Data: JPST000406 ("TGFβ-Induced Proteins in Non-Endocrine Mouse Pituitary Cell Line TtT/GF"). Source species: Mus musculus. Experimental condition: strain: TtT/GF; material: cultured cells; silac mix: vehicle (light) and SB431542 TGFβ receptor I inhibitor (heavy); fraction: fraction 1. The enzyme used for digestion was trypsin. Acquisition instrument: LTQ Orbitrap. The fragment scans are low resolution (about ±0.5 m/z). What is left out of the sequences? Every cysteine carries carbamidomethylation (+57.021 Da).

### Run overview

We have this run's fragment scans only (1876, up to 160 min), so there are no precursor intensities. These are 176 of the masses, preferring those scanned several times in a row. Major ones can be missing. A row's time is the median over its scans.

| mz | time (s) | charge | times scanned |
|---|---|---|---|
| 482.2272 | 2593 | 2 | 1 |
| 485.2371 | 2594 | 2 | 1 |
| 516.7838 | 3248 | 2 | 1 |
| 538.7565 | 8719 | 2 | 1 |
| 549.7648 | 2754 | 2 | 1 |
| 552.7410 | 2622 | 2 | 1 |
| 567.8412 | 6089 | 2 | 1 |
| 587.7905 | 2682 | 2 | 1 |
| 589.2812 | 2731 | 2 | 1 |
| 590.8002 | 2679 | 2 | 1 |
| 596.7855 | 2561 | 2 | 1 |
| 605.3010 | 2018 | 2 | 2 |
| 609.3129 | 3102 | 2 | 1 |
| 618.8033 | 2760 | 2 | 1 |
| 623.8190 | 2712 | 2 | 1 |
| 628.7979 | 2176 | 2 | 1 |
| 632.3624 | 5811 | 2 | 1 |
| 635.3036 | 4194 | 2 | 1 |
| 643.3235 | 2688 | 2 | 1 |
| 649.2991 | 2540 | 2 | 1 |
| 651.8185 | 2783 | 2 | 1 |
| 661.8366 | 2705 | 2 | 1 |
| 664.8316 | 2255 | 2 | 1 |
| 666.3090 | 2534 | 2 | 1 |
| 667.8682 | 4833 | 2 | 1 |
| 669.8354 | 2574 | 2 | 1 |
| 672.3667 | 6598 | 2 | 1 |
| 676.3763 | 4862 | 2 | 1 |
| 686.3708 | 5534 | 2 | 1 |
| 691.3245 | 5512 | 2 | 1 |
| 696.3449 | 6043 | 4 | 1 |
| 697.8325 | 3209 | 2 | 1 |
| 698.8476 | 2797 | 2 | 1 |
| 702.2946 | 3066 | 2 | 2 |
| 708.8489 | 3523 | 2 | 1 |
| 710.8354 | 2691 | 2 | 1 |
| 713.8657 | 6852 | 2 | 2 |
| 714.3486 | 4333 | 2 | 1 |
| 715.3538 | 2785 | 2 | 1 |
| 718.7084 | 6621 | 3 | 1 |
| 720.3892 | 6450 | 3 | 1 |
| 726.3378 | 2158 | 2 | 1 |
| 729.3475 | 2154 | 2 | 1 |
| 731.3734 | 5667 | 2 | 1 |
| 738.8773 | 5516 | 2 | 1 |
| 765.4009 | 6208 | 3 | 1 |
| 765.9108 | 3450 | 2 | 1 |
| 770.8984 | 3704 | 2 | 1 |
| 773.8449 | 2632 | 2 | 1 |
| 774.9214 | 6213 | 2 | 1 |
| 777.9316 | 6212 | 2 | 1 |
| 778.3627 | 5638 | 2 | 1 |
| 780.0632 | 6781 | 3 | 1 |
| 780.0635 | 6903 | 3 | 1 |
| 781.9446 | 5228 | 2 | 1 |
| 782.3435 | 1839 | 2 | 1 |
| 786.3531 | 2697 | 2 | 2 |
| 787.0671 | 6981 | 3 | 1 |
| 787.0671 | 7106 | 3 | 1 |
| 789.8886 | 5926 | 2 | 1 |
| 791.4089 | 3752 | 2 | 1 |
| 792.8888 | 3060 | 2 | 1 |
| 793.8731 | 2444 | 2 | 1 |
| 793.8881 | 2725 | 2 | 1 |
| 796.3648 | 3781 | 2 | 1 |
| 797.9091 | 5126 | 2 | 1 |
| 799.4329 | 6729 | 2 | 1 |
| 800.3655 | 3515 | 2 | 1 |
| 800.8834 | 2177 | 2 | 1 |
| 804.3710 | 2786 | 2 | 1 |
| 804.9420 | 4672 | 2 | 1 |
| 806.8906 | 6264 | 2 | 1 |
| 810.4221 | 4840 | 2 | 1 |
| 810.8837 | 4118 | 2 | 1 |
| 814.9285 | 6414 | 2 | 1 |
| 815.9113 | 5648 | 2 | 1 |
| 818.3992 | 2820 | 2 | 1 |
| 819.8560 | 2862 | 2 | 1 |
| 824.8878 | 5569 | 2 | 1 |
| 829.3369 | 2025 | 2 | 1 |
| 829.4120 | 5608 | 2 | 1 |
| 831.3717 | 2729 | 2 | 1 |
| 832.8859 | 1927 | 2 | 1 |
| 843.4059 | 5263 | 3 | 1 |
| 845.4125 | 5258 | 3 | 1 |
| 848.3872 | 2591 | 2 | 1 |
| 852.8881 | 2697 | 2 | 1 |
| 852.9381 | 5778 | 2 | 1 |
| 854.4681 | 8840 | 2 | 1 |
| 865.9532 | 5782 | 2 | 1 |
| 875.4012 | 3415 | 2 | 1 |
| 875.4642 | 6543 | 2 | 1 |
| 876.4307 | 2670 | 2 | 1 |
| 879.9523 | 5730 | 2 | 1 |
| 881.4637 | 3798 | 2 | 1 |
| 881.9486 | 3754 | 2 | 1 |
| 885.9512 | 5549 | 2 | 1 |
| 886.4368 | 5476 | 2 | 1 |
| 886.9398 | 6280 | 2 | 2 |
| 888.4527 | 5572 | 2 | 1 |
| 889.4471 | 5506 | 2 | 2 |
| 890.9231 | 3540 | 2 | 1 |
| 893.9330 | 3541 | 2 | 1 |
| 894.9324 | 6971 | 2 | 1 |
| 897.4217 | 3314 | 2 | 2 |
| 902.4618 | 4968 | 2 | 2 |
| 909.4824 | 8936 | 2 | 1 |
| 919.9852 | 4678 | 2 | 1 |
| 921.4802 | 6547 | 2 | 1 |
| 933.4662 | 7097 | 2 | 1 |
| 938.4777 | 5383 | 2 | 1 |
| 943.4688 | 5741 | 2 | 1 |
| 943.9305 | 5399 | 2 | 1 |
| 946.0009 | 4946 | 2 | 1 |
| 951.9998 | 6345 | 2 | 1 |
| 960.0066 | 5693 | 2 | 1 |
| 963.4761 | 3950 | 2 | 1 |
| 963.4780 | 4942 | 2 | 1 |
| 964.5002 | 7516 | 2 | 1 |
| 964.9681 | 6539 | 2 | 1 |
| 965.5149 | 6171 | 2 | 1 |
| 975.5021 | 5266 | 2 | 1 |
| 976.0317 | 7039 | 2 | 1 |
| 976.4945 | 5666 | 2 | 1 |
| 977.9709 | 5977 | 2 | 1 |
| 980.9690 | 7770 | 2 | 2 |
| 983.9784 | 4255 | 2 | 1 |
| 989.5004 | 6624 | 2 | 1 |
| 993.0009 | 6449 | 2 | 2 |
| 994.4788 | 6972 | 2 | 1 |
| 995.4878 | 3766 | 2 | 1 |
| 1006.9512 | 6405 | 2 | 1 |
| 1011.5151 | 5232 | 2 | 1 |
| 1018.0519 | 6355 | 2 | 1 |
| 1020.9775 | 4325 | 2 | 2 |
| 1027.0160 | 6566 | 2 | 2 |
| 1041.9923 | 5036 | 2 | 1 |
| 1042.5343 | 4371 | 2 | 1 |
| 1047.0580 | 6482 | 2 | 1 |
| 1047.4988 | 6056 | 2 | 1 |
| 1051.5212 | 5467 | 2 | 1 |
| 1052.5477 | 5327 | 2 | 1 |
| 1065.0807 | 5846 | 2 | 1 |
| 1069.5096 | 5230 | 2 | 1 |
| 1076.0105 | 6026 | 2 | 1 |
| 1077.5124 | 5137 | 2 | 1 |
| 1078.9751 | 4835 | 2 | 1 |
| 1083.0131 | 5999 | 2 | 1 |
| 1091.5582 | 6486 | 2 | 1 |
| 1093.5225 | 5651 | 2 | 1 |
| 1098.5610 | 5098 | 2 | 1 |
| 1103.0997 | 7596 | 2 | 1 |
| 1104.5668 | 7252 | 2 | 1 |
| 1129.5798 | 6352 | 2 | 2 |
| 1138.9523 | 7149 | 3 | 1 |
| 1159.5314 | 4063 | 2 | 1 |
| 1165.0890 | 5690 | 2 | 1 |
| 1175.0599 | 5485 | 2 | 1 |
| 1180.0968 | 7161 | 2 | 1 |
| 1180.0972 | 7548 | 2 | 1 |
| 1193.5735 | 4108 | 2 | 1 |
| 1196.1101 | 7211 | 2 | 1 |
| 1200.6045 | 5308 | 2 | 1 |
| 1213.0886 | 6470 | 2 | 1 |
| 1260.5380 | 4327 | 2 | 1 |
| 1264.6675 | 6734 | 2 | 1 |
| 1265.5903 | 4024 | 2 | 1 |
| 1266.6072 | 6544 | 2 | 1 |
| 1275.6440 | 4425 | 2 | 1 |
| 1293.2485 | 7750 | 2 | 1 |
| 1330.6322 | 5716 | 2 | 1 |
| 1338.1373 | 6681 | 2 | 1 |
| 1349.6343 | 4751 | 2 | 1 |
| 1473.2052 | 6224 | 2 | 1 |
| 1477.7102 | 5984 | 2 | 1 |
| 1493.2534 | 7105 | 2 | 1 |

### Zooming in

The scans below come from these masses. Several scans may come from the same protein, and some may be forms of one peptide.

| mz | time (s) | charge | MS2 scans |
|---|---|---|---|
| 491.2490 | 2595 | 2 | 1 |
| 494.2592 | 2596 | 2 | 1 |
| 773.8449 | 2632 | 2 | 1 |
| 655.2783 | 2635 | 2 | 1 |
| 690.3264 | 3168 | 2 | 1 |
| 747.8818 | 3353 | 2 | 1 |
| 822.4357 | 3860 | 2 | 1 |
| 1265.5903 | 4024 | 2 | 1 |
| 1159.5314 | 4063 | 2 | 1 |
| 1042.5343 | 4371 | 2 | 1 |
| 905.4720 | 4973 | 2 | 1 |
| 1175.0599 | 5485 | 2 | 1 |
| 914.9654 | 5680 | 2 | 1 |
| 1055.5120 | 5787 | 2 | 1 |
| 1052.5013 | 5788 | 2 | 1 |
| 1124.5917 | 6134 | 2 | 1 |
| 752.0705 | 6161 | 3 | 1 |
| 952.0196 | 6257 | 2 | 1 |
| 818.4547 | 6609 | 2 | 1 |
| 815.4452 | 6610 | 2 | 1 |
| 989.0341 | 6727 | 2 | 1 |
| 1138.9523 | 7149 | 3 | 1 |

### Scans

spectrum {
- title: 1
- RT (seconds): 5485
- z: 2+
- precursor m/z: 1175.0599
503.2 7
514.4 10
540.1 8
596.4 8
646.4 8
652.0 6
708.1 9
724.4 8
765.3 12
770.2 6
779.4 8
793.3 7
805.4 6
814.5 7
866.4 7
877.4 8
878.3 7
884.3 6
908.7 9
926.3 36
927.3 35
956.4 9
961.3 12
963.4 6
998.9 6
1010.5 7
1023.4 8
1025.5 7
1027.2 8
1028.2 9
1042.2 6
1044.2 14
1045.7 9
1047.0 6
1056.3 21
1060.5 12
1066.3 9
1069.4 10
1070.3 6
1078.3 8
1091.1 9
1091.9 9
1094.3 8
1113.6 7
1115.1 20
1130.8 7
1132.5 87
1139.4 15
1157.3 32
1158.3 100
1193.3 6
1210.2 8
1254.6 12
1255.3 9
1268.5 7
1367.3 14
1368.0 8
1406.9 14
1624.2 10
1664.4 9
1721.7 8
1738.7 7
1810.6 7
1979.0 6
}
Peak labels:
- 503.2: y4
- 779.4: y6 +FE
- 926.3: y7 +F
- 1025.5: y8 +V
- 1139.4: y9 +N
- 1254.6: y10 +D
- 1367.3: y11 +L
- 1738.7: y15
- 1091.1: y20^2
- 540.1: b6
- 1210.2: b13
- 1721.7: y15-NH3
- 708.1: b8-NH3
- 765.3: b9-NH3
- 1078.3: b12-NH3
- 1193.3: b13-NH3
Peptide: APGQADANGEALDNVFFESLQR
Posterior probability: 99%

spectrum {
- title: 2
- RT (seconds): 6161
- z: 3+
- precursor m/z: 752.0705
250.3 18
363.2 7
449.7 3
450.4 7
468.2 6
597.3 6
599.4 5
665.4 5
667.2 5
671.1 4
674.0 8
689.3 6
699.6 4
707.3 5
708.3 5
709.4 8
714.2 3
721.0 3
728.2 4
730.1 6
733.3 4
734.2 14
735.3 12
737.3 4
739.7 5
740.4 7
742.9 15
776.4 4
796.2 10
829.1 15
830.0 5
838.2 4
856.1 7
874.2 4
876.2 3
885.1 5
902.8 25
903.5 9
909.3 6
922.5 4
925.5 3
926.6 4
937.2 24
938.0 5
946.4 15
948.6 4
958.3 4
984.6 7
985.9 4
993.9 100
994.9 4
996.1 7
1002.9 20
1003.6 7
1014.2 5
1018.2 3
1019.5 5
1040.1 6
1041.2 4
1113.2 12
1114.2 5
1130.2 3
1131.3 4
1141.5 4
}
Peak labels:
- 363.2: y3 +IPK[Label:13C(6)]
- 597.3: y5 +FS
- 925.5: y8 +SQL
- 1141.5: y10 +DT
- 1113.2: b12
- 902.8: b18^2
- 946.4: b19^2 +S
- 1002.9: b20^2 +I
- 937.2: b19-H2O^2
- 993.9: b20-H2O^2
- 1114.2: b12 13C
Peptide: EGALDLSGLSAVDTSQLFSIPK[Label:13C(6)]
Posterior probability: 99%

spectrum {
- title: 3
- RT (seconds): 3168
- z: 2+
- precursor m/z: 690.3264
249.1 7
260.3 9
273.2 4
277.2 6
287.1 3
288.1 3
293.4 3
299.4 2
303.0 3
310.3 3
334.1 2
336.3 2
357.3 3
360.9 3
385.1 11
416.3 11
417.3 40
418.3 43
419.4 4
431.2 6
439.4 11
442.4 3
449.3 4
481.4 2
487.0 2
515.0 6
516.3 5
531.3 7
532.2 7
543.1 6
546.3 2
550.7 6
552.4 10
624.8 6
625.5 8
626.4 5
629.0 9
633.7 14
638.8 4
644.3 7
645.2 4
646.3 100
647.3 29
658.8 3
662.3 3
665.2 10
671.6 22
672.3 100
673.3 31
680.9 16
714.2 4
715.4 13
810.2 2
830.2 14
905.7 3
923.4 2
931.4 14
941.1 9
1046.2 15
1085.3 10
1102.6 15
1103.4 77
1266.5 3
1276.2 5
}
Peak labels:
- 439.4: y3 +EER[Label:13C(6)]
- 715.4: y5 +YL
- 830.2: y6 +D
- 931.4: y7 +T
- 1046.2: y8 +D
- 1103.4: y9 +G
- 1266.5: y10 +Y
- 633.7: y10^2
- 277.2: b2 +LY
- 334.1: b3 +G
- 665.2: b6 +DTD
- 941.1: b8 +YL
- 1085.3: y9-H2O
- 431.2: b4-H2O
- 532.2: b5-H2O
- 810.2: b7-H2O
- 923.4: b8-H2O
- 249.1: a2
- 552.4: y4 or y9^2
Peptide: LYGDTDYLEER[Label:13C(6)]
Posterior probability: 99%

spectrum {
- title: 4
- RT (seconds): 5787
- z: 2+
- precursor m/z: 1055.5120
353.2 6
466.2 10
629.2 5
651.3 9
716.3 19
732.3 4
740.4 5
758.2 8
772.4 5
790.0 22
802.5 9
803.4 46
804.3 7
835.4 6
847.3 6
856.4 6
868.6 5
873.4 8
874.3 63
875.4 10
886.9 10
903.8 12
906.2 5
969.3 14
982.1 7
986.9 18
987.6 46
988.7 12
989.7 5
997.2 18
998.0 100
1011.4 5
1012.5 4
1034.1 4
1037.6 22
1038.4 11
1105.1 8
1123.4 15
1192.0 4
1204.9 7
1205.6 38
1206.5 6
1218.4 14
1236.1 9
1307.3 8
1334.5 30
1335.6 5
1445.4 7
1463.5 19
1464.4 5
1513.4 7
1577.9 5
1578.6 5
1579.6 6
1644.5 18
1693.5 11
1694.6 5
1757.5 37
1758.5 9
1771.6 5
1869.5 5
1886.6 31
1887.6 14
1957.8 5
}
Peak labels:
- 353.2: y3 +EAK[Label:13C(6)]
- 466.2: y4 +I
- 716.3: y6 +HL
- 803.4: y7 +S
- 874.3: y8 +A
- 987.6: y9 +L
- 1205.6: y11 +FA
- 1334.5: y12 +E
- 1463.5: y13 +E
- 732.3: y13^2
- 1578.6: y14 +D
- 790.0: y14^2
- 1693.5: y15 +D
- 847.3: y15^2
- 903.8: y16^2 +L
- 998.0: y18^2 +GM
- 1123.4: b10
- 1236.1: b11 +L
- 1307.3: b12 +A
- 1644.5: b15 +SHL
- 1757.5: b16 +I
- 1886.6: b17 +E
- 1957.8: b18 +A
- 856.4: y8-H2O
- 1445.4: y13-H2O
- 629.2: b6-H2O
- 758.2: b7-H2O
- 886.9: b8-H2O
- 1034.1: b9-H2O
- 1105.1: b10-H2O
- 1218.4: b11-H2O
- 1513.4: b14-H2O
- 969.3: y17^2 or y9-H2O
- 804.3: y7 13C
- 875.4: y8 13C
- 988.7: y9 13C
- 1206.5: y11 13C
- 1335.6: y12 13C
- 1464.4: y13 13C
- 1694.6: y15 13C
- 1758.5: b16 13C
- 1887.6: b17 13C
Peptide: DGMLDDEEFALASHLIEAK[Label:13C(6)]
Posterior probability: 99%

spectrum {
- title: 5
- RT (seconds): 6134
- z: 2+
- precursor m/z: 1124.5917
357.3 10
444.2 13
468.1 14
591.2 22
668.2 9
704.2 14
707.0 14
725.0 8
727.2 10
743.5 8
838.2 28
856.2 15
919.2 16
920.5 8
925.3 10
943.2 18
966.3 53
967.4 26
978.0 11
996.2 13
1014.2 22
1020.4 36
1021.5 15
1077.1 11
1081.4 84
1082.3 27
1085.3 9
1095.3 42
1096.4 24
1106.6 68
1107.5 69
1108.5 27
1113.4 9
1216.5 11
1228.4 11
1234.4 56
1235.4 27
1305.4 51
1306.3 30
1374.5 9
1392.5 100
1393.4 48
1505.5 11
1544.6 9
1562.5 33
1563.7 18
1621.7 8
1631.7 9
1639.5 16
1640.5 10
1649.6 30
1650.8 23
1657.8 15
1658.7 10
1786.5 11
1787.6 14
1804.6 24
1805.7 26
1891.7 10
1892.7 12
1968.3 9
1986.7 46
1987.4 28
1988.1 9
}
Against scan 2, the neutral mass is about 6.02 Da lighter. Shared peaks include scan 2's b12. Moved by the same mass: that scan's y5 to 591.2, y8 to 919.2.
Peak labels:
- 444.2: y4
- 591.2: y5 +F
- 704.2: y6 +L
- 919.2: y8 +SQ
- 1020.4: y9 +T
- 1234.4: y11 +VD
- 1305.4: y12 +A
- 1392.5: y13 +S
- 1505.5: y14 +L
- 1562.5: y15 +G
- 1649.6: y16 +S
- 856.2: b9
- 943.2: b10 +S
- 1014.2: b11 +A
- 1113.4: b12 +V
- 1228.4: b13 +D
- 1804.6: b18
- 1891.7: b19 +S
- 1216.5: y11-H2O
- 1374.5: y13-H2O
- 725.0: b8-H2O
- 838.2: b9-H2O
- 925.3: b10-H2O
- 1095.3: b12-H2O
- 1639.5: b17-H2O
- 1787.6: b18-NH3
- 1986.7: b20-H2O
- 1085.3: a12
- 996.2: b11-H2O or y19^2
- 1544.6: y15-H2O or b16
- 1021.5: y9 13C
- 1096.4: b12-H2O 13C
- 1235.4: y11 13C
- 1306.3: y12 13C
- 1393.4: y13 13C
- 1650.8: y16 13C
- 1805.7: b18 13C
- 1892.7: b19 13C
Peptide: EGALDLSGLSAVDTSQLFSIPK
Posterior probability: 99%

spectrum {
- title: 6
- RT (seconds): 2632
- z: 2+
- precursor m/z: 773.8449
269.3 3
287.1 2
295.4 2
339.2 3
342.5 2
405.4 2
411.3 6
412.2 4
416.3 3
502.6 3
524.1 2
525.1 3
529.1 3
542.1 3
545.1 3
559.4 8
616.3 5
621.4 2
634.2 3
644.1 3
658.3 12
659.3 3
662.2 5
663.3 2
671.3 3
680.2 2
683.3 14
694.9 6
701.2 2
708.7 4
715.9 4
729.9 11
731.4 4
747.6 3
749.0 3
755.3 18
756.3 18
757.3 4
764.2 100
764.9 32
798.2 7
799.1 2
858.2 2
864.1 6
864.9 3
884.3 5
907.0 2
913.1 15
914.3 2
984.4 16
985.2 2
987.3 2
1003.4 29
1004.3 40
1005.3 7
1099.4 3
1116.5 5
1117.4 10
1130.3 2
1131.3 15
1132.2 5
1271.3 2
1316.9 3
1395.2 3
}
Peak labels:
- 339.2: y3 +SVK[Label:13C(6)]
- 683.3: y6 +PCS
- 798.2: y7 +D
- 913.1: y8 +D
- 984.4: y9 +A
- 1131.3: y10 +F
- 694.9: y13^2 +AGE
- 729.9: y14^2 +A
- 287.1: b4
- 634.2: b7 +EFA
- 749.0: b8 +D
- 864.1: b9 +D
- 545.1: b6-H2O
- 764.9: precursor-H2O^2
- 799.1: y7 13C
- 864.9: b9 13C
- 985.2: y9 13C
- 1132.2: y10 13C
Peptide: SAAGEFADDPCSSVK[Label:13C(6)]
Posterior probability: 99%

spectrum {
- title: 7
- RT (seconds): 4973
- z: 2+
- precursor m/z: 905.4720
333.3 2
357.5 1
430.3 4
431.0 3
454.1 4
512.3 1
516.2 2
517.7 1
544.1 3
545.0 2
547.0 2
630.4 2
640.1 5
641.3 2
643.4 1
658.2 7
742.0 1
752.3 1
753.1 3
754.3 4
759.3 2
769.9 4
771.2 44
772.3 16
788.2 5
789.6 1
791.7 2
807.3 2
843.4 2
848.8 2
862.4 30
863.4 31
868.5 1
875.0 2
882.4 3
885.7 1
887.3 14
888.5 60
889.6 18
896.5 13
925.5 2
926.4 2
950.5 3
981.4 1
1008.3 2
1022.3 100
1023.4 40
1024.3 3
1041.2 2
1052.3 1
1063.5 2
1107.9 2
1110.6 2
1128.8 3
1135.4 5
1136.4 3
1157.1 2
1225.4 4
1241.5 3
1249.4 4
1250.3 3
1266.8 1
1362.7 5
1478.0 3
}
Peak labels:
- 454.1: y4
- 1022.3: y10
- 1135.4: y11 +I
- 1249.4: y12 +N
- 1362.7: y13 +L
- 788.2: b7
- 1241.5: b12
- 431.0: b4-NH3
- 544.1: b5-NH3
- 658.2: b6-NH3
- 771.2: b7-NH3
- 896.5: precursor-H2O^2
- 772.3: b7-NH3 13C
- 1023.4: y10 13C
- 1136.4: y11 13C
- 1250.3: y12 13C
Peptide: QGFDLNIPGGEIDTSLK[Label:13C(6)]
Posterior probability: 99%

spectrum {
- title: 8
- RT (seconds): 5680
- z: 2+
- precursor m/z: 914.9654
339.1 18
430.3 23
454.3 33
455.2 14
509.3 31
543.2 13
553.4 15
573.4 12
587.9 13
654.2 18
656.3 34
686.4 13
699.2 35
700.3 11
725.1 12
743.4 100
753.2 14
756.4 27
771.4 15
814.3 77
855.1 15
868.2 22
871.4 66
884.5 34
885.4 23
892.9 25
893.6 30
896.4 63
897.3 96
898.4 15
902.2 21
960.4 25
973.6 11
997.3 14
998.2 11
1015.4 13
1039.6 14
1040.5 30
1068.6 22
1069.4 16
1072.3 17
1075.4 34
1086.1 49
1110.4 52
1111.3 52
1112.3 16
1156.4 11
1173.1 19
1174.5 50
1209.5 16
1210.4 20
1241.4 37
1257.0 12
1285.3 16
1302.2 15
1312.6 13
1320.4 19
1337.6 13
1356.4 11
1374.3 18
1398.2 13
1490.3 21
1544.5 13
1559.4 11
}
Peak labels:
- 339.1: y3 +SAR[Label:13C(6)]
- 509.3: y5 +GL
- 656.3: y6 +F
- 743.4: y7 +S
- 814.3: y8 +A
- 1040.5: y10 +IL
- 1241.4: y12 +SN
- 1312.6: y13 +A
- 587.9: b6
- 902.2: b9 +SNI
- 1015.4: b10 +L
- 1320.4: b13 +ASF
- 997.3: b10-H2O
- 1156.4: b12-NH3
- 998.2: b10-H2O 13C
Peptide: GDTDQASNILASFGLSAR[Label:13C(6)]
Posterior probability: 99%

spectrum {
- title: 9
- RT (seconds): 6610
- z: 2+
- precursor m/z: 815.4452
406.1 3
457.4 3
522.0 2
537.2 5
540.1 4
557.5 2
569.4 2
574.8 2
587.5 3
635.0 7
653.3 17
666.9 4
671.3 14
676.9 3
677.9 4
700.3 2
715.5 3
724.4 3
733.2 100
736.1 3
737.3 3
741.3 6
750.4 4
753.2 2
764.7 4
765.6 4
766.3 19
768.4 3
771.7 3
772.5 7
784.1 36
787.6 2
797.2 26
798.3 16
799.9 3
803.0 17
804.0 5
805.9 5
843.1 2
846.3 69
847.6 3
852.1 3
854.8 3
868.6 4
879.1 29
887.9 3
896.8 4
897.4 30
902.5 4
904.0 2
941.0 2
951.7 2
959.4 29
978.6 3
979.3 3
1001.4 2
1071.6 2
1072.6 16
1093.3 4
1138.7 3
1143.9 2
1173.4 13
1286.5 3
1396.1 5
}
Peak labels:
- 406.1: y4
- 537.2: y5 +M
- 733.2: y7 +PV
- 846.3: y8 +L
- 959.4: y9 +L
- 1072.6: y10 +L
- 1173.4: y11 +T
- 671.3: b6
- 784.1: b7 +L
- 897.4: b8 +L
- 540.1: b5-H2O
- 653.3: b6-H2O
- 766.3: b7-H2O
Peptide: EDVLTLLLPVMGDSK
Posterior probability: 99%

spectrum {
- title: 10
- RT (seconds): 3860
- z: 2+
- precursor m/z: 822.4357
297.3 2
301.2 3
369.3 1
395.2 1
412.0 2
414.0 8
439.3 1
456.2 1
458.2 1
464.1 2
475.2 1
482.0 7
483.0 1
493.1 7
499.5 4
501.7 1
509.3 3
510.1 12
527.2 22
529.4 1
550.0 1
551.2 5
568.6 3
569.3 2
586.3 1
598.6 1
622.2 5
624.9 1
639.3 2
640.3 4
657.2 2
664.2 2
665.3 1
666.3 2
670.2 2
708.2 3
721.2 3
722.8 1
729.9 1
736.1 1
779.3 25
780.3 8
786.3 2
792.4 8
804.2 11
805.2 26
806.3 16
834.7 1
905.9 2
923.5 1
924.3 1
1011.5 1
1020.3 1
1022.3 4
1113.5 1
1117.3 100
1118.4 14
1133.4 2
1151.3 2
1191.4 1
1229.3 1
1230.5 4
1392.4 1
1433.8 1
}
Peak labels:
- 493.1: y5
- 622.2: y6 +E
- 721.2: y7 +V
- 792.4: y8 +A
- 1117.3: y11 +PEV
- 1230.5: y12 +I
- 708.2: y14^2 +AN
- 414.0: b4
- 527.2: b5 +I
- 1022.3: b10
- 1151.3: b11 +E
- 509.3: b5-H2O
- 510.1: b5-NH3
- 1118.4: y11 13C
Peptide: LDANIPEVAVEGPEGK[Label:13C(6)]
Posterior probability: 99%

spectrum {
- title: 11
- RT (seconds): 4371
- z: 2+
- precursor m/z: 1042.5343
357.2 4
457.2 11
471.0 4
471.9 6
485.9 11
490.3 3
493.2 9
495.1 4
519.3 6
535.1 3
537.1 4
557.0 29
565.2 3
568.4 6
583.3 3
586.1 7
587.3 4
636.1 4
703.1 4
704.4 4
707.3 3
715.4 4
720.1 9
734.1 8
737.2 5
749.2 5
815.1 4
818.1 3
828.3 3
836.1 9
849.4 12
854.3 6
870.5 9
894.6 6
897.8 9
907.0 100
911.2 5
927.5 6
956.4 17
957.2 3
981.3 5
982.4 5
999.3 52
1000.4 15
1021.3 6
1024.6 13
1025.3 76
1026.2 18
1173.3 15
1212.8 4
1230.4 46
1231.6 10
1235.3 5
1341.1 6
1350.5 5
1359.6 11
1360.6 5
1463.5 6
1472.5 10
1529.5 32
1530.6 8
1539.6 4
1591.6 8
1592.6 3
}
Peak labels:
- 493.2: y5
- 734.1: y7 +LQ
- 1173.3: y11
- 1230.4: y12 +G
- 1359.6: y13 +E
- 1472.5: y14 +L
- 1529.5: y15 +G
- 907.0: y18^2 +PSV
- 956.4: y19^2 +V
- 854.3: b9
- 911.2: b10 +G
- 1235.3: b13 +PNI
- 1350.5: b14 +D
- 1463.5: b15 +L
- 1591.6: b16 +Q
- 897.8: y18-H2O^2
- 537.1: b6-H2O
- 707.3: b8-H2O
- 836.1: b9-H2O
- 849.4: y8 or y17-H2O^2
- 1360.6: y13 13C
- 1530.6: y15 13C
- 1592.6: b16 13C
Peptide: GDVPSVGLEGPNIDLQGPEGK[Label:13C(6)]
Posterior probability: 99%

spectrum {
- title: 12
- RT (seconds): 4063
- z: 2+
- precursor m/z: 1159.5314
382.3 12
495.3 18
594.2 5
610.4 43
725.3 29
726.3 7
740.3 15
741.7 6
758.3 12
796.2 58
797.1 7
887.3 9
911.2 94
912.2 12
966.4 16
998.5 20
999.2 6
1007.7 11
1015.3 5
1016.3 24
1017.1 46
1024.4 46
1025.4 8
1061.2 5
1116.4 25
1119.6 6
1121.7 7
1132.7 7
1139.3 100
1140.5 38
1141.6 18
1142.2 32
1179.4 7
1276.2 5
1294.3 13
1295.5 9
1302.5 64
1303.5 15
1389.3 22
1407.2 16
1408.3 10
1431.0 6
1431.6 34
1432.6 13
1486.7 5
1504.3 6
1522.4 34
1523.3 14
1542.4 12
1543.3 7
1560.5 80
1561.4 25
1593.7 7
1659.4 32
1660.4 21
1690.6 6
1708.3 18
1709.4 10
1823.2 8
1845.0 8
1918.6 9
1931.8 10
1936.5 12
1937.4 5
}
Peak labels:
- 382.3: y3 +NSR[Label:13C(6)]
- 495.3: y4 +I
- 610.4: y5 +D
- 725.3: y6 +D
- 796.2: y7 +A
- 911.2: y8 +D
- 1024.4: y9 +L
- 1139.3: y10 +D
- 1302.5: y11 +Y
- 1431.6: y12 +E
- 1560.5: y13 +E
- 1659.4: y14 +V
- 1845.0: y16 +GQ
- 1931.8: y17 +S
- 966.4: y17^2
- 1017.1: y18^2 +T
- 758.3: b7
- 887.3: b8 +E
- 1016.3: b9 +E
- 1179.4: b10 +Y
- 1294.3: b11 +D
- 1407.2: b12 +L
- 1522.4: b13 +D
- 1593.7: b14 +A
- 1708.3: b15 +D
- 1936.5: b17 +DI
- 1542.4: y13-H2O
- 740.3: b7-H2O
- 999.2: b9-NH3
- 1389.3: b12-H2O
- 1504.3: b13-H2O
- 1690.6: b15-H2O
- 1918.6: b17-H2O
- 726.3: y6 13C
- 797.1: y7 13C
- 912.2: y8 13C
- 1025.4: y9 13C
- 1140.5: y10 13C
- 1303.5: y11 13C
- 1408.3: b12 13C
- 1432.6: y12 13C
- 1523.3: b13 13C
- 1543.3: y13-H2O 13C
- 1561.4: y13 13C
- 1660.4: y14 13C
- 1709.4: b15 13C
- 1937.4: b17 13C
Peptide: VWTSGQVEEYDLDADDINSR[Label:13C(6)]
Posterior probability: 99%

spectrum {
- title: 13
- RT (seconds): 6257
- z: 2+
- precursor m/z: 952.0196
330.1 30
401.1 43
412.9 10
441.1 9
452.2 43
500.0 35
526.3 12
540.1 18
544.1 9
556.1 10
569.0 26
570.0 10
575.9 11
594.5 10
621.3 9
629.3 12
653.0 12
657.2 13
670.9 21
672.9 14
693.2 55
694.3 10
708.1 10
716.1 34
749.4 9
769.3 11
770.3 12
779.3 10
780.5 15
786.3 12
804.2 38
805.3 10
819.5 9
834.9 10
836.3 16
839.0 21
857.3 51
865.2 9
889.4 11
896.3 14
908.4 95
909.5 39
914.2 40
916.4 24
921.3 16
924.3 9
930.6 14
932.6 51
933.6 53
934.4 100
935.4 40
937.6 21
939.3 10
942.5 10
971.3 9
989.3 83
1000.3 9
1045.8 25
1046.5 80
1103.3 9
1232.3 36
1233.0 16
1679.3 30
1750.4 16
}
Peak labels:
- 932.6: y9
- 989.3: y10 +G
- 1046.5: y11 +G
- 1232.3: y12 +W
- 857.3: b7
- 914.2: b8 +G
- 971.3: b9 +G
- 779.3: y15-H2O^2
- 540.1: b5-H2O
- 653.0: b6-H2O
- 896.3: b8-H2O
Peptide: DVLETLWGGPANLEAIAK[Label:13C(6)]
Posterior probability: 80%

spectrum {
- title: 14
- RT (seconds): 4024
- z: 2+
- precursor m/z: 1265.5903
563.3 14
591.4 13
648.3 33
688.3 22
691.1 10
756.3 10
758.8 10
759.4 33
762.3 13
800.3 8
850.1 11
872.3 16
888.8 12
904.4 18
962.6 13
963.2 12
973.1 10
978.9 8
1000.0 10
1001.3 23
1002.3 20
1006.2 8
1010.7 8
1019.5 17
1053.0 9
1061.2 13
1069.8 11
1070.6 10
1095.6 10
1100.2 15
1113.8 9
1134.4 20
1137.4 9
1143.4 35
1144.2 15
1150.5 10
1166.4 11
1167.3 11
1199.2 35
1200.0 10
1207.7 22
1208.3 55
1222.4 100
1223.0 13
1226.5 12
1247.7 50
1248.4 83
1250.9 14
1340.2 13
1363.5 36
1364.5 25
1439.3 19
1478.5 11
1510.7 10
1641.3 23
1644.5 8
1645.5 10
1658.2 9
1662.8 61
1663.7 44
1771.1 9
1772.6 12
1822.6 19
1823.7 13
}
Peak labels:
- 688.3: y6
- 759.4: y7 +A
- 872.3: y8 +I
- 1001.3: y9 +E
- 1100.2: y10 +V
- 1363.5: y12 +K[Label:13C(6)]E
- 1478.5: y13 +D
- 1662.8: y15 +PS
- 1822.6: y16 +C
- 962.6: y17^2 +T
- 1019.5: y18^2 +N
- 1069.8: y19^2 +T
- 1143.4: y20^2 +F
- 1208.3: y21^2 +E
- 1167.3: b10
- 691.1: b6-NH3
- 850.1: b7-H2O
- 1364.5: y12 13C
- 1663.7: y15 13C
- 1823.7: y16 13C
Peptide: DEFTNTCPSDK[Label:13C(6)]EVEIAYSDVAK[Label:13C(6)]
Posterior probability: 99%

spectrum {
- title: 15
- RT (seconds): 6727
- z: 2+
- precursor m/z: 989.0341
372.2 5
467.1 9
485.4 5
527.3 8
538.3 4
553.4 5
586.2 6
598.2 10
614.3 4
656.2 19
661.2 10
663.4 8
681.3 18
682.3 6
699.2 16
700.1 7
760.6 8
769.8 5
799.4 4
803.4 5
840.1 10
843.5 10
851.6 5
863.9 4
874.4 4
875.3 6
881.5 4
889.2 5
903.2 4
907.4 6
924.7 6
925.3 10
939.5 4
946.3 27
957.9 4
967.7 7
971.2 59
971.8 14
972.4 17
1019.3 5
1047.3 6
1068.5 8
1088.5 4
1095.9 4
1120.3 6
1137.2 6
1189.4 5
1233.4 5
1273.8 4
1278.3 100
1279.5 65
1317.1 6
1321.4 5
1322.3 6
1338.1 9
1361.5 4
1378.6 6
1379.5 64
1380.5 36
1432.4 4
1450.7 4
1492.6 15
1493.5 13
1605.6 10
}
Peak labels:
- 527.3: y4
- 656.2: y5 +E
- 840.1: y7 +AI
- 939.5: y8 +V
- 1068.5: y9 +E
- 1278.3: y11 +PI
- 1379.5: y12 +T
- 1492.6: y13 +L
- 1605.6: y14 +I
- 803.4: y14^2
- 372.2: b3 +EEI
- 598.2: b5 +IL
- 699.2: b6 +T
- 1321.4: b12
- 1450.7: b13 +E
- 1361.5: y12-H2O
- 467.1: b4-H2O
- 681.3: b6-H2O
- 682.3: b6-H2O 13C
- 700.1: b6 13C
- 1279.5: y11 13C
- 1380.5: y12 13C
- 1493.5: y13 13C
Peptide: EEIILTPIEVAIEDMQK[Label:13C(6)]
Posterior probability: 99%

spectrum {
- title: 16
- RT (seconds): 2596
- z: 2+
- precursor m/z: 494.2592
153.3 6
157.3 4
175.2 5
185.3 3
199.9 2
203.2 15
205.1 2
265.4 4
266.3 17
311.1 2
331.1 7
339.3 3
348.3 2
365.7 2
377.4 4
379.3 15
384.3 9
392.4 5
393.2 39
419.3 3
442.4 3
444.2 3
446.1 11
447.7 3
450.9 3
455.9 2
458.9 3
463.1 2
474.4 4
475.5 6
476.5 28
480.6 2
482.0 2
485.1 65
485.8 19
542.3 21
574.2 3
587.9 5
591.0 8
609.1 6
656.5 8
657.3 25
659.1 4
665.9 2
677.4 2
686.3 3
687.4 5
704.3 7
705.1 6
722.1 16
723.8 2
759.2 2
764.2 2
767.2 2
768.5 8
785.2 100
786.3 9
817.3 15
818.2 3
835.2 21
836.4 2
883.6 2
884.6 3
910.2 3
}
Peak labels:
- 153.3: y1 +K[Label:13C(6)]
- 266.3: y2 +L
- 379.3: y3 +I
- 542.3: y4 +Y
- 657.3: y5 +D
- 785.2: y6 +Q
- 393.2: y6^2
- 203.2: b2 +SD
- 331.1: b3 +Q
- 446.1: b4 +D
- 609.1: b5 +Y
- 722.1: b6 +I
- 835.2: b7 +L
- 768.5: y6-NH3
- 384.3: y6-H2O^2
- 591.0: b5-H2O
- 704.3: b6-H2O
- 817.3: b7-H2O
- 485.1: precursor-H2O^2
- 786.3: y6 13C
- 836.4: b7 13C
Peptide: SDQDYILK[Label:13C(6)]
Posterior probability: 99%

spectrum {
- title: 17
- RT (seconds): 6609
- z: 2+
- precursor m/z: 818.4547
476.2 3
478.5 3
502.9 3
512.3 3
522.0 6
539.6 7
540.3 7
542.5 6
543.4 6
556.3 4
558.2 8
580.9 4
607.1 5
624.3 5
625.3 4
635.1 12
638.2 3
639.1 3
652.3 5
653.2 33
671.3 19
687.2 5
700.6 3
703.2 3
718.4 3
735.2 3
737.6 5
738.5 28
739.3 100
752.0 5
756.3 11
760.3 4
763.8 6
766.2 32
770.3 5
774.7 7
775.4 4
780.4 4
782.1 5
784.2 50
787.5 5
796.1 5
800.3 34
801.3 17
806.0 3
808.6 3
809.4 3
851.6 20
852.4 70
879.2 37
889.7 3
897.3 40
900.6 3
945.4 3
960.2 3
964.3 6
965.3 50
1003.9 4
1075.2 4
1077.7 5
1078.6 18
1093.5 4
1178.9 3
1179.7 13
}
Relative to scan 9, the neutral mass is about 6.02 Da heavier. Shared peaks include scan 9's b6, b7 and b8. Shifted by that mass: scan 9's y7 to 739.3, y8 to 852.4, y9 to 965.3, y10 to 1078.6, y11 to 1179.7.
Peak labels:
- 739.3: y7
- 852.4: y8 +L
- 965.3: y9 +L
- 1078.6: y10 +L
- 1179.7: y11 +T
- 558.2: b5
- 671.3: b6 +L
- 784.2: b7 +L
- 897.3: b8 +L
- 1093.5: b10 +PV
- 624.3: y6-H2O
- 540.3: b5-H2O
- 653.2: b6-H2O
- 756.3: a7
Peptide: EDVLTLLLPVMGDSK[Label:13C(6)]
Posterior probability: 90%

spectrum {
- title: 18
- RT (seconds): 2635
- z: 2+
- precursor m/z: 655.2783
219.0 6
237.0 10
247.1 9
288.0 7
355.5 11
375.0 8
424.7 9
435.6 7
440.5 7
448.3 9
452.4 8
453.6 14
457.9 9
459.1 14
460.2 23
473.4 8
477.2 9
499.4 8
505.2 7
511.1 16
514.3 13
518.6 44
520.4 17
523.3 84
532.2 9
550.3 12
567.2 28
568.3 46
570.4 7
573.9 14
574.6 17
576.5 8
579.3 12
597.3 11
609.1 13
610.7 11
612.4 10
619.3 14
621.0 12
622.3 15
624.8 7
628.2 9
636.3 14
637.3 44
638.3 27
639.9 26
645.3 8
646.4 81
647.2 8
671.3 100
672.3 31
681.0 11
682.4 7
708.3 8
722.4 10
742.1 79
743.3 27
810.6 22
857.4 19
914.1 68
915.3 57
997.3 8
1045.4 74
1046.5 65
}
Peak labels:
- 459.1: y3 +YDR[Label:13C(6)]
- 671.3: y5 +PD
- 742.1: y6 +A
- 857.4: y7 +D
- 914.1: y8 +G
- 457.9: y8^2
- 1045.4: y9 +M
- 523.3: y9^2
- 568.3: b5
- 247.1: b2-H2O
- 550.3: b5-H2O
- 997.3: b9-NH3
- 237.0: a2
- 646.4: precursor-H2O^2
- 672.3: y5 13C
- 743.3: y6 13C
Peptide: YTMGDAPDYDR[Label:13C(6)]
Posterior probability: 99%

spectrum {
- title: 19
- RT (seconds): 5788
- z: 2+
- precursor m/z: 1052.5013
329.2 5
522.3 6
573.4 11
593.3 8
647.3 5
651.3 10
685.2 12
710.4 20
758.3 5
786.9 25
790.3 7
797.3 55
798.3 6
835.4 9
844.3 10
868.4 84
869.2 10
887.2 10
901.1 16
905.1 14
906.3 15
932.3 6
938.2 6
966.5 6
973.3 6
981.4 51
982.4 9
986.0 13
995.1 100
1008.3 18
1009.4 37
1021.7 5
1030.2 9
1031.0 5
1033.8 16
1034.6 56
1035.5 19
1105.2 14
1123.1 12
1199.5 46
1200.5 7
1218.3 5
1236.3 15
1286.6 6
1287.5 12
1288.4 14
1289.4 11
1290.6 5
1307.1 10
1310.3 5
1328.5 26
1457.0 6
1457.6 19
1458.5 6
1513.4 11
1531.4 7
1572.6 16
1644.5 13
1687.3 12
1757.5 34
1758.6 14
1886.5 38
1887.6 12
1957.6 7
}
Compared with scan 4, the neutral mass is about 6.02 Da lighter. The peaks in common include scan 4's b10, b11, b12, b15, b16, b17 and b18. Moved by the same mass: that scan's y6 to 710.4, y7 to 797.3, y8 to 868.4, y9 to 981.4, y11 to 1199.5.
Peak labels:
- 573.4: y5
- 710.4: y6 +H
- 797.3: y7 +S
- 868.4: y8 +A
- 981.4: y9 +L
- 1199.5: y11 +FA
- 1328.5: y12 +E
- 1457.6: y13 +E
- 1572.6: y14 +D
- 786.9: y14^2
- 844.3: y15^2 +D
- 901.1: y16^2 +L
- 966.5: y17^2 +M
- 995.1: y18^2 +G
- 647.3: b6
- 905.1: b8 +EE
- 1123.1: b10 +FA
- 1236.3: b11 +L
- 1307.1: b12 +A
- 1531.4: b14 +SH
- 1644.5: b15 +L
- 1757.5: b16 +I
- 1886.5: b17 +E
- 1957.6: b18 +A
- 1310.3: y12-H2O
- 835.4: y15-H2O^2
- 986.0: y18-H2O^2
- 758.3: b7-H2O
- 887.2: b8-H2O
- 1105.2: b10-H2O
- 1218.3: b11-H2O
- 1513.4: b14-H2O
- 798.3: y7 13C
- 869.2: y8 13C
- 982.4: y9 13C
- 1200.5: y11 13C
- 1458.5: y13 13C
- 1758.6: b16 13C
- 1887.6: b17 13C
Peptide: DGMLDDEEFALASHLIEAK
Posterior probability: 99%

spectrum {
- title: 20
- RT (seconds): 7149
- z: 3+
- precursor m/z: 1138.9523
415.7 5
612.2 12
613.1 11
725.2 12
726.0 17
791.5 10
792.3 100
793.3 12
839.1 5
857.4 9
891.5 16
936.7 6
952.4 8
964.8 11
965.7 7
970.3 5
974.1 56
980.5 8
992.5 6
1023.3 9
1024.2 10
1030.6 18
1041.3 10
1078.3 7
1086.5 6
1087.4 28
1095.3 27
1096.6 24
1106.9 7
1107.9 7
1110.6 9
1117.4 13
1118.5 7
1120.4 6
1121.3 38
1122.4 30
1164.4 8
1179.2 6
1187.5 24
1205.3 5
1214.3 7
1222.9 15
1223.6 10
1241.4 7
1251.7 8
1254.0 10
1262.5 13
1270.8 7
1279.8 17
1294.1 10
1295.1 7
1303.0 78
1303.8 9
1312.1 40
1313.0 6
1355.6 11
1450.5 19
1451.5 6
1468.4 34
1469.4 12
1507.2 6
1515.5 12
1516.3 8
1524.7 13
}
Peak labels:
- 792.3: y7
- 891.5: y8 +V
- 992.5: y9 +T
- 1164.4: y11 +GD
- 1251.7: y12 +S
- 974.1: y19^2
- 1030.6: y20^2 +L
- 1087.4: y21^2 +N
- 1187.5: y23^2 +SL
- 1222.9: y24^2 +A
- 1279.8: y25^2 +L
- 1450.5: y29^2
- 1507.2: y30^2 +L
- 857.4: b9
- 970.3: b10 +L
- 1041.3: b11 +A
- 1241.4: b13 +SL
- 1355.6: b14 +N
- 1262.5: b26^2
- 1312.1: b27^2 +V
- 1468.4: b30^2 +PQS
- 1524.7: b31^2 +I
- 1214.3: y24-H2O^2
- 1270.8: y25-H2O^2
- 952.4: b10-H2O
- 1110.6: b12-H2O
- 1303.0: b27-H2O^2
- 793.3: y7 13C
Peptide: EATTLANGVLASLNLPAAIEDVSGDTVPQSILTK[Label:13C(6)]
Posterior probability: 90%

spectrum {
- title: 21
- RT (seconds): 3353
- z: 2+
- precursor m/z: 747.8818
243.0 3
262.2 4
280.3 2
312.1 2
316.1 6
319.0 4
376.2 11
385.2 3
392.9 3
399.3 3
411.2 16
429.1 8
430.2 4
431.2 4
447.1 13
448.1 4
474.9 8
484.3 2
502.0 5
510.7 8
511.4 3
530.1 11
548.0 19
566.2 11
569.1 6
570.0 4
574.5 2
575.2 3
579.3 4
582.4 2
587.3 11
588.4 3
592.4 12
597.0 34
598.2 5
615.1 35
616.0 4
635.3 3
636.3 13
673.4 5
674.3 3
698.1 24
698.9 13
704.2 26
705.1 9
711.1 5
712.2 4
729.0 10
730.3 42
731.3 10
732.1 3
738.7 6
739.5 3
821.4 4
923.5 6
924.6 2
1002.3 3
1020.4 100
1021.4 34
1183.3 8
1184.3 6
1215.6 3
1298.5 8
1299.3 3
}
Peak labels:
- 579.3: y5
- 636.3: y6 +G
- 923.5: y9 +GDD
- 1020.4: y10 +P
- 510.7: y10^2
- 592.4: y11^2 +Y
- 1298.5: y12 +D
- 698.1: y13^2 +P
- 312.1: b3 +VPD
- 1215.6: b12
- 1002.3: y10-H2O
- 447.1: a4
- 376.2: y3-NH3 or y7^2
- 924.6: y9 13C
- 1021.4: y10 13C
- 1299.3: y12 13C
Peptide: VPDYPGDDGSVLVR[Label:13C(6)]
Posterior probability: 99%

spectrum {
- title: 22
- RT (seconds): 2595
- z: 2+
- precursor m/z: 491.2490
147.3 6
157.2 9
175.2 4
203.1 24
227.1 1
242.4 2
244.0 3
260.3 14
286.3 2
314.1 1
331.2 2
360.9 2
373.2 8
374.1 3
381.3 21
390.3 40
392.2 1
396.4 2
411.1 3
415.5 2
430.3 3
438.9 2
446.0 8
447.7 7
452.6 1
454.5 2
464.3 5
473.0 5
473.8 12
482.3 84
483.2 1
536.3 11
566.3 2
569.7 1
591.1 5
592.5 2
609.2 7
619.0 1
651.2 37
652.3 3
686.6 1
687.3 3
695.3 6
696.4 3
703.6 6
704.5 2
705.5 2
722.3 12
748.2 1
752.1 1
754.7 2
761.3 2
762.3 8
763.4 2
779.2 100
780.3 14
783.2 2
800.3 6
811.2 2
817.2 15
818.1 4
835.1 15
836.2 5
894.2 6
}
Against scan 16, the neutral mass is about 6.02 Da lighter. Recurring here: scan 16's b2, b3, b4, b5, b6 and b7. Moved by the same mass: scan 16's y2 to 260.3, y3 to 373.2, y4 to 536.3, y5 to 651.2, y6 to 779.2.
Peak labels:
- 260.3: y2 +LK
- 373.2: y3 +I
- 536.3: y4 +Y
- 651.2: y5 +D
- 779.2: y6 +Q
- 390.3: y6^2
- 447.7: y7^2 +D
- 203.1: b2 +SD
- 331.2: b3 +Q
- 446.0: b4 +D
- 609.2: b5 +Y
- 722.3: b6 +I
- 835.1: b7 +L
- 762.3: y6-NH3
- 381.3: y6-H2O^2
- 591.1: b5-H2O
- 817.2: b7-H2O
- 175.2: a2
- 482.3: precursor-H2O^2
- 374.1: y3 13C
- 652.3: y5 13C
- 763.4: y6-NH3 13C
- 780.3: y6 13C
- 818.1: b7-H2O 13C
- 836.2: b7 13C
Peptide: SDQDYILK
Posterior probability: 99%

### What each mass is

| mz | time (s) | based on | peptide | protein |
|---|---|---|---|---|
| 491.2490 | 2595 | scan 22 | SDQDYILK | Pa2g4 |
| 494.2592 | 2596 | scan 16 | SDQDYILK[Label:13C(6)] | Pa2g4 |
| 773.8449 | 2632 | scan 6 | SAAGEFADDPCSSVK[Label:13C(6)] | Ctnna1 |
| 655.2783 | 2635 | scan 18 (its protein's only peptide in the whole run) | YTMGDAPDYDR[Label:13C(6)] | Gstm2 (or a close relative) (rests on one peptide) |
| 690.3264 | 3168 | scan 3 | LYGDTDYLEER[Label:13C(6)] | Ctps1 |
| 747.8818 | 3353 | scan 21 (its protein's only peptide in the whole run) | VPDYPGDDGSVLVR[Label:13C(6)] | Ptgs1 (rests on one peptide) |
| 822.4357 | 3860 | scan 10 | LDANIPEVAVEGPEGK[Label:13C(6)] | Ahnak |
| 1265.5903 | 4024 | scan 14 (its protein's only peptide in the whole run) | DEFTNTCPSDK[Label:13C(6)]EVEIAYSDVAK[Label:13C(6)] | Clic4 (rests on one peptide) |
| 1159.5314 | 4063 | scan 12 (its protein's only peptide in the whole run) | VWTSGQVEEYDLDADDINSR[Label:13C(6)] | Aqp1 (rests on one peptide) |
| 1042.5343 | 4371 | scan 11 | GDVPSVGLEGPNIDLQGPEGK[Label:13C(6)] | Ahnak |
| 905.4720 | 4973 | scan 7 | QGFDLNIPGGEIDTSLK[Label:13C(6)] | Ahnak |
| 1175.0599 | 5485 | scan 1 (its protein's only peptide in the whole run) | APGQADANGEALDNVFFESLQR | Pml (rests on one peptide) |
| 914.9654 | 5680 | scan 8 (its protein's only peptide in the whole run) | GDTDQASNILASFGLSAR[Label:13C(6)] | Matr3 (rests on one peptide) |
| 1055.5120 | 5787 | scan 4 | DGMLDDEEFALASHLIEAK[Label:13C(6)] | Ehd2 |
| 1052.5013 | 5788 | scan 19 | DGMLDDEEFALASHLIEAK | Ehd2 |
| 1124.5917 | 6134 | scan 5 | EGALDLSGLSAVDTSQLFSIPK | Pck2 |
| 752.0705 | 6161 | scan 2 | EGALDLSGLSAVDTSQLFSIPK[Label:13C(6)] | Pck2 |
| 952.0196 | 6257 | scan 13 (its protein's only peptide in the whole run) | DVLETLWGGPANLEAIAK[Label:13C(6)] (uncertain) | Echdc1, if the peptide is right (rests on one peptide) |
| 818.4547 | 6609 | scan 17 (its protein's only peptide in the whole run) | EDVLTLLLPVMGDSK[Label:13C(6)] | Psmd2 (rests on one peptide) |
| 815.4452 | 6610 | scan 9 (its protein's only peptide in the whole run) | EDVLTLLLPVMGDSK | Psmd2 (rests on one peptide) |
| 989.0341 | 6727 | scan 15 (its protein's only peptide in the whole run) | EEIILTPIEVAIEDMQK[Label:13C(6)] | Dock7 (rests on one peptide) |
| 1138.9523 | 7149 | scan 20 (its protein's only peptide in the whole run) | EATTLANGVLASLNLPAAIEDVSGDTVPQSILTK[Label:13C(6)] | Pdcd6ip (rests on one peptide) |

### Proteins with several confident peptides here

- Scans 7, 10 and 11: 3 peptides of AHNAK nucleoprotein (Ahnak, E9Q616). These scans cover residues 2337-2352, 4820-4836 and 4990-5010 of its 5656 residues.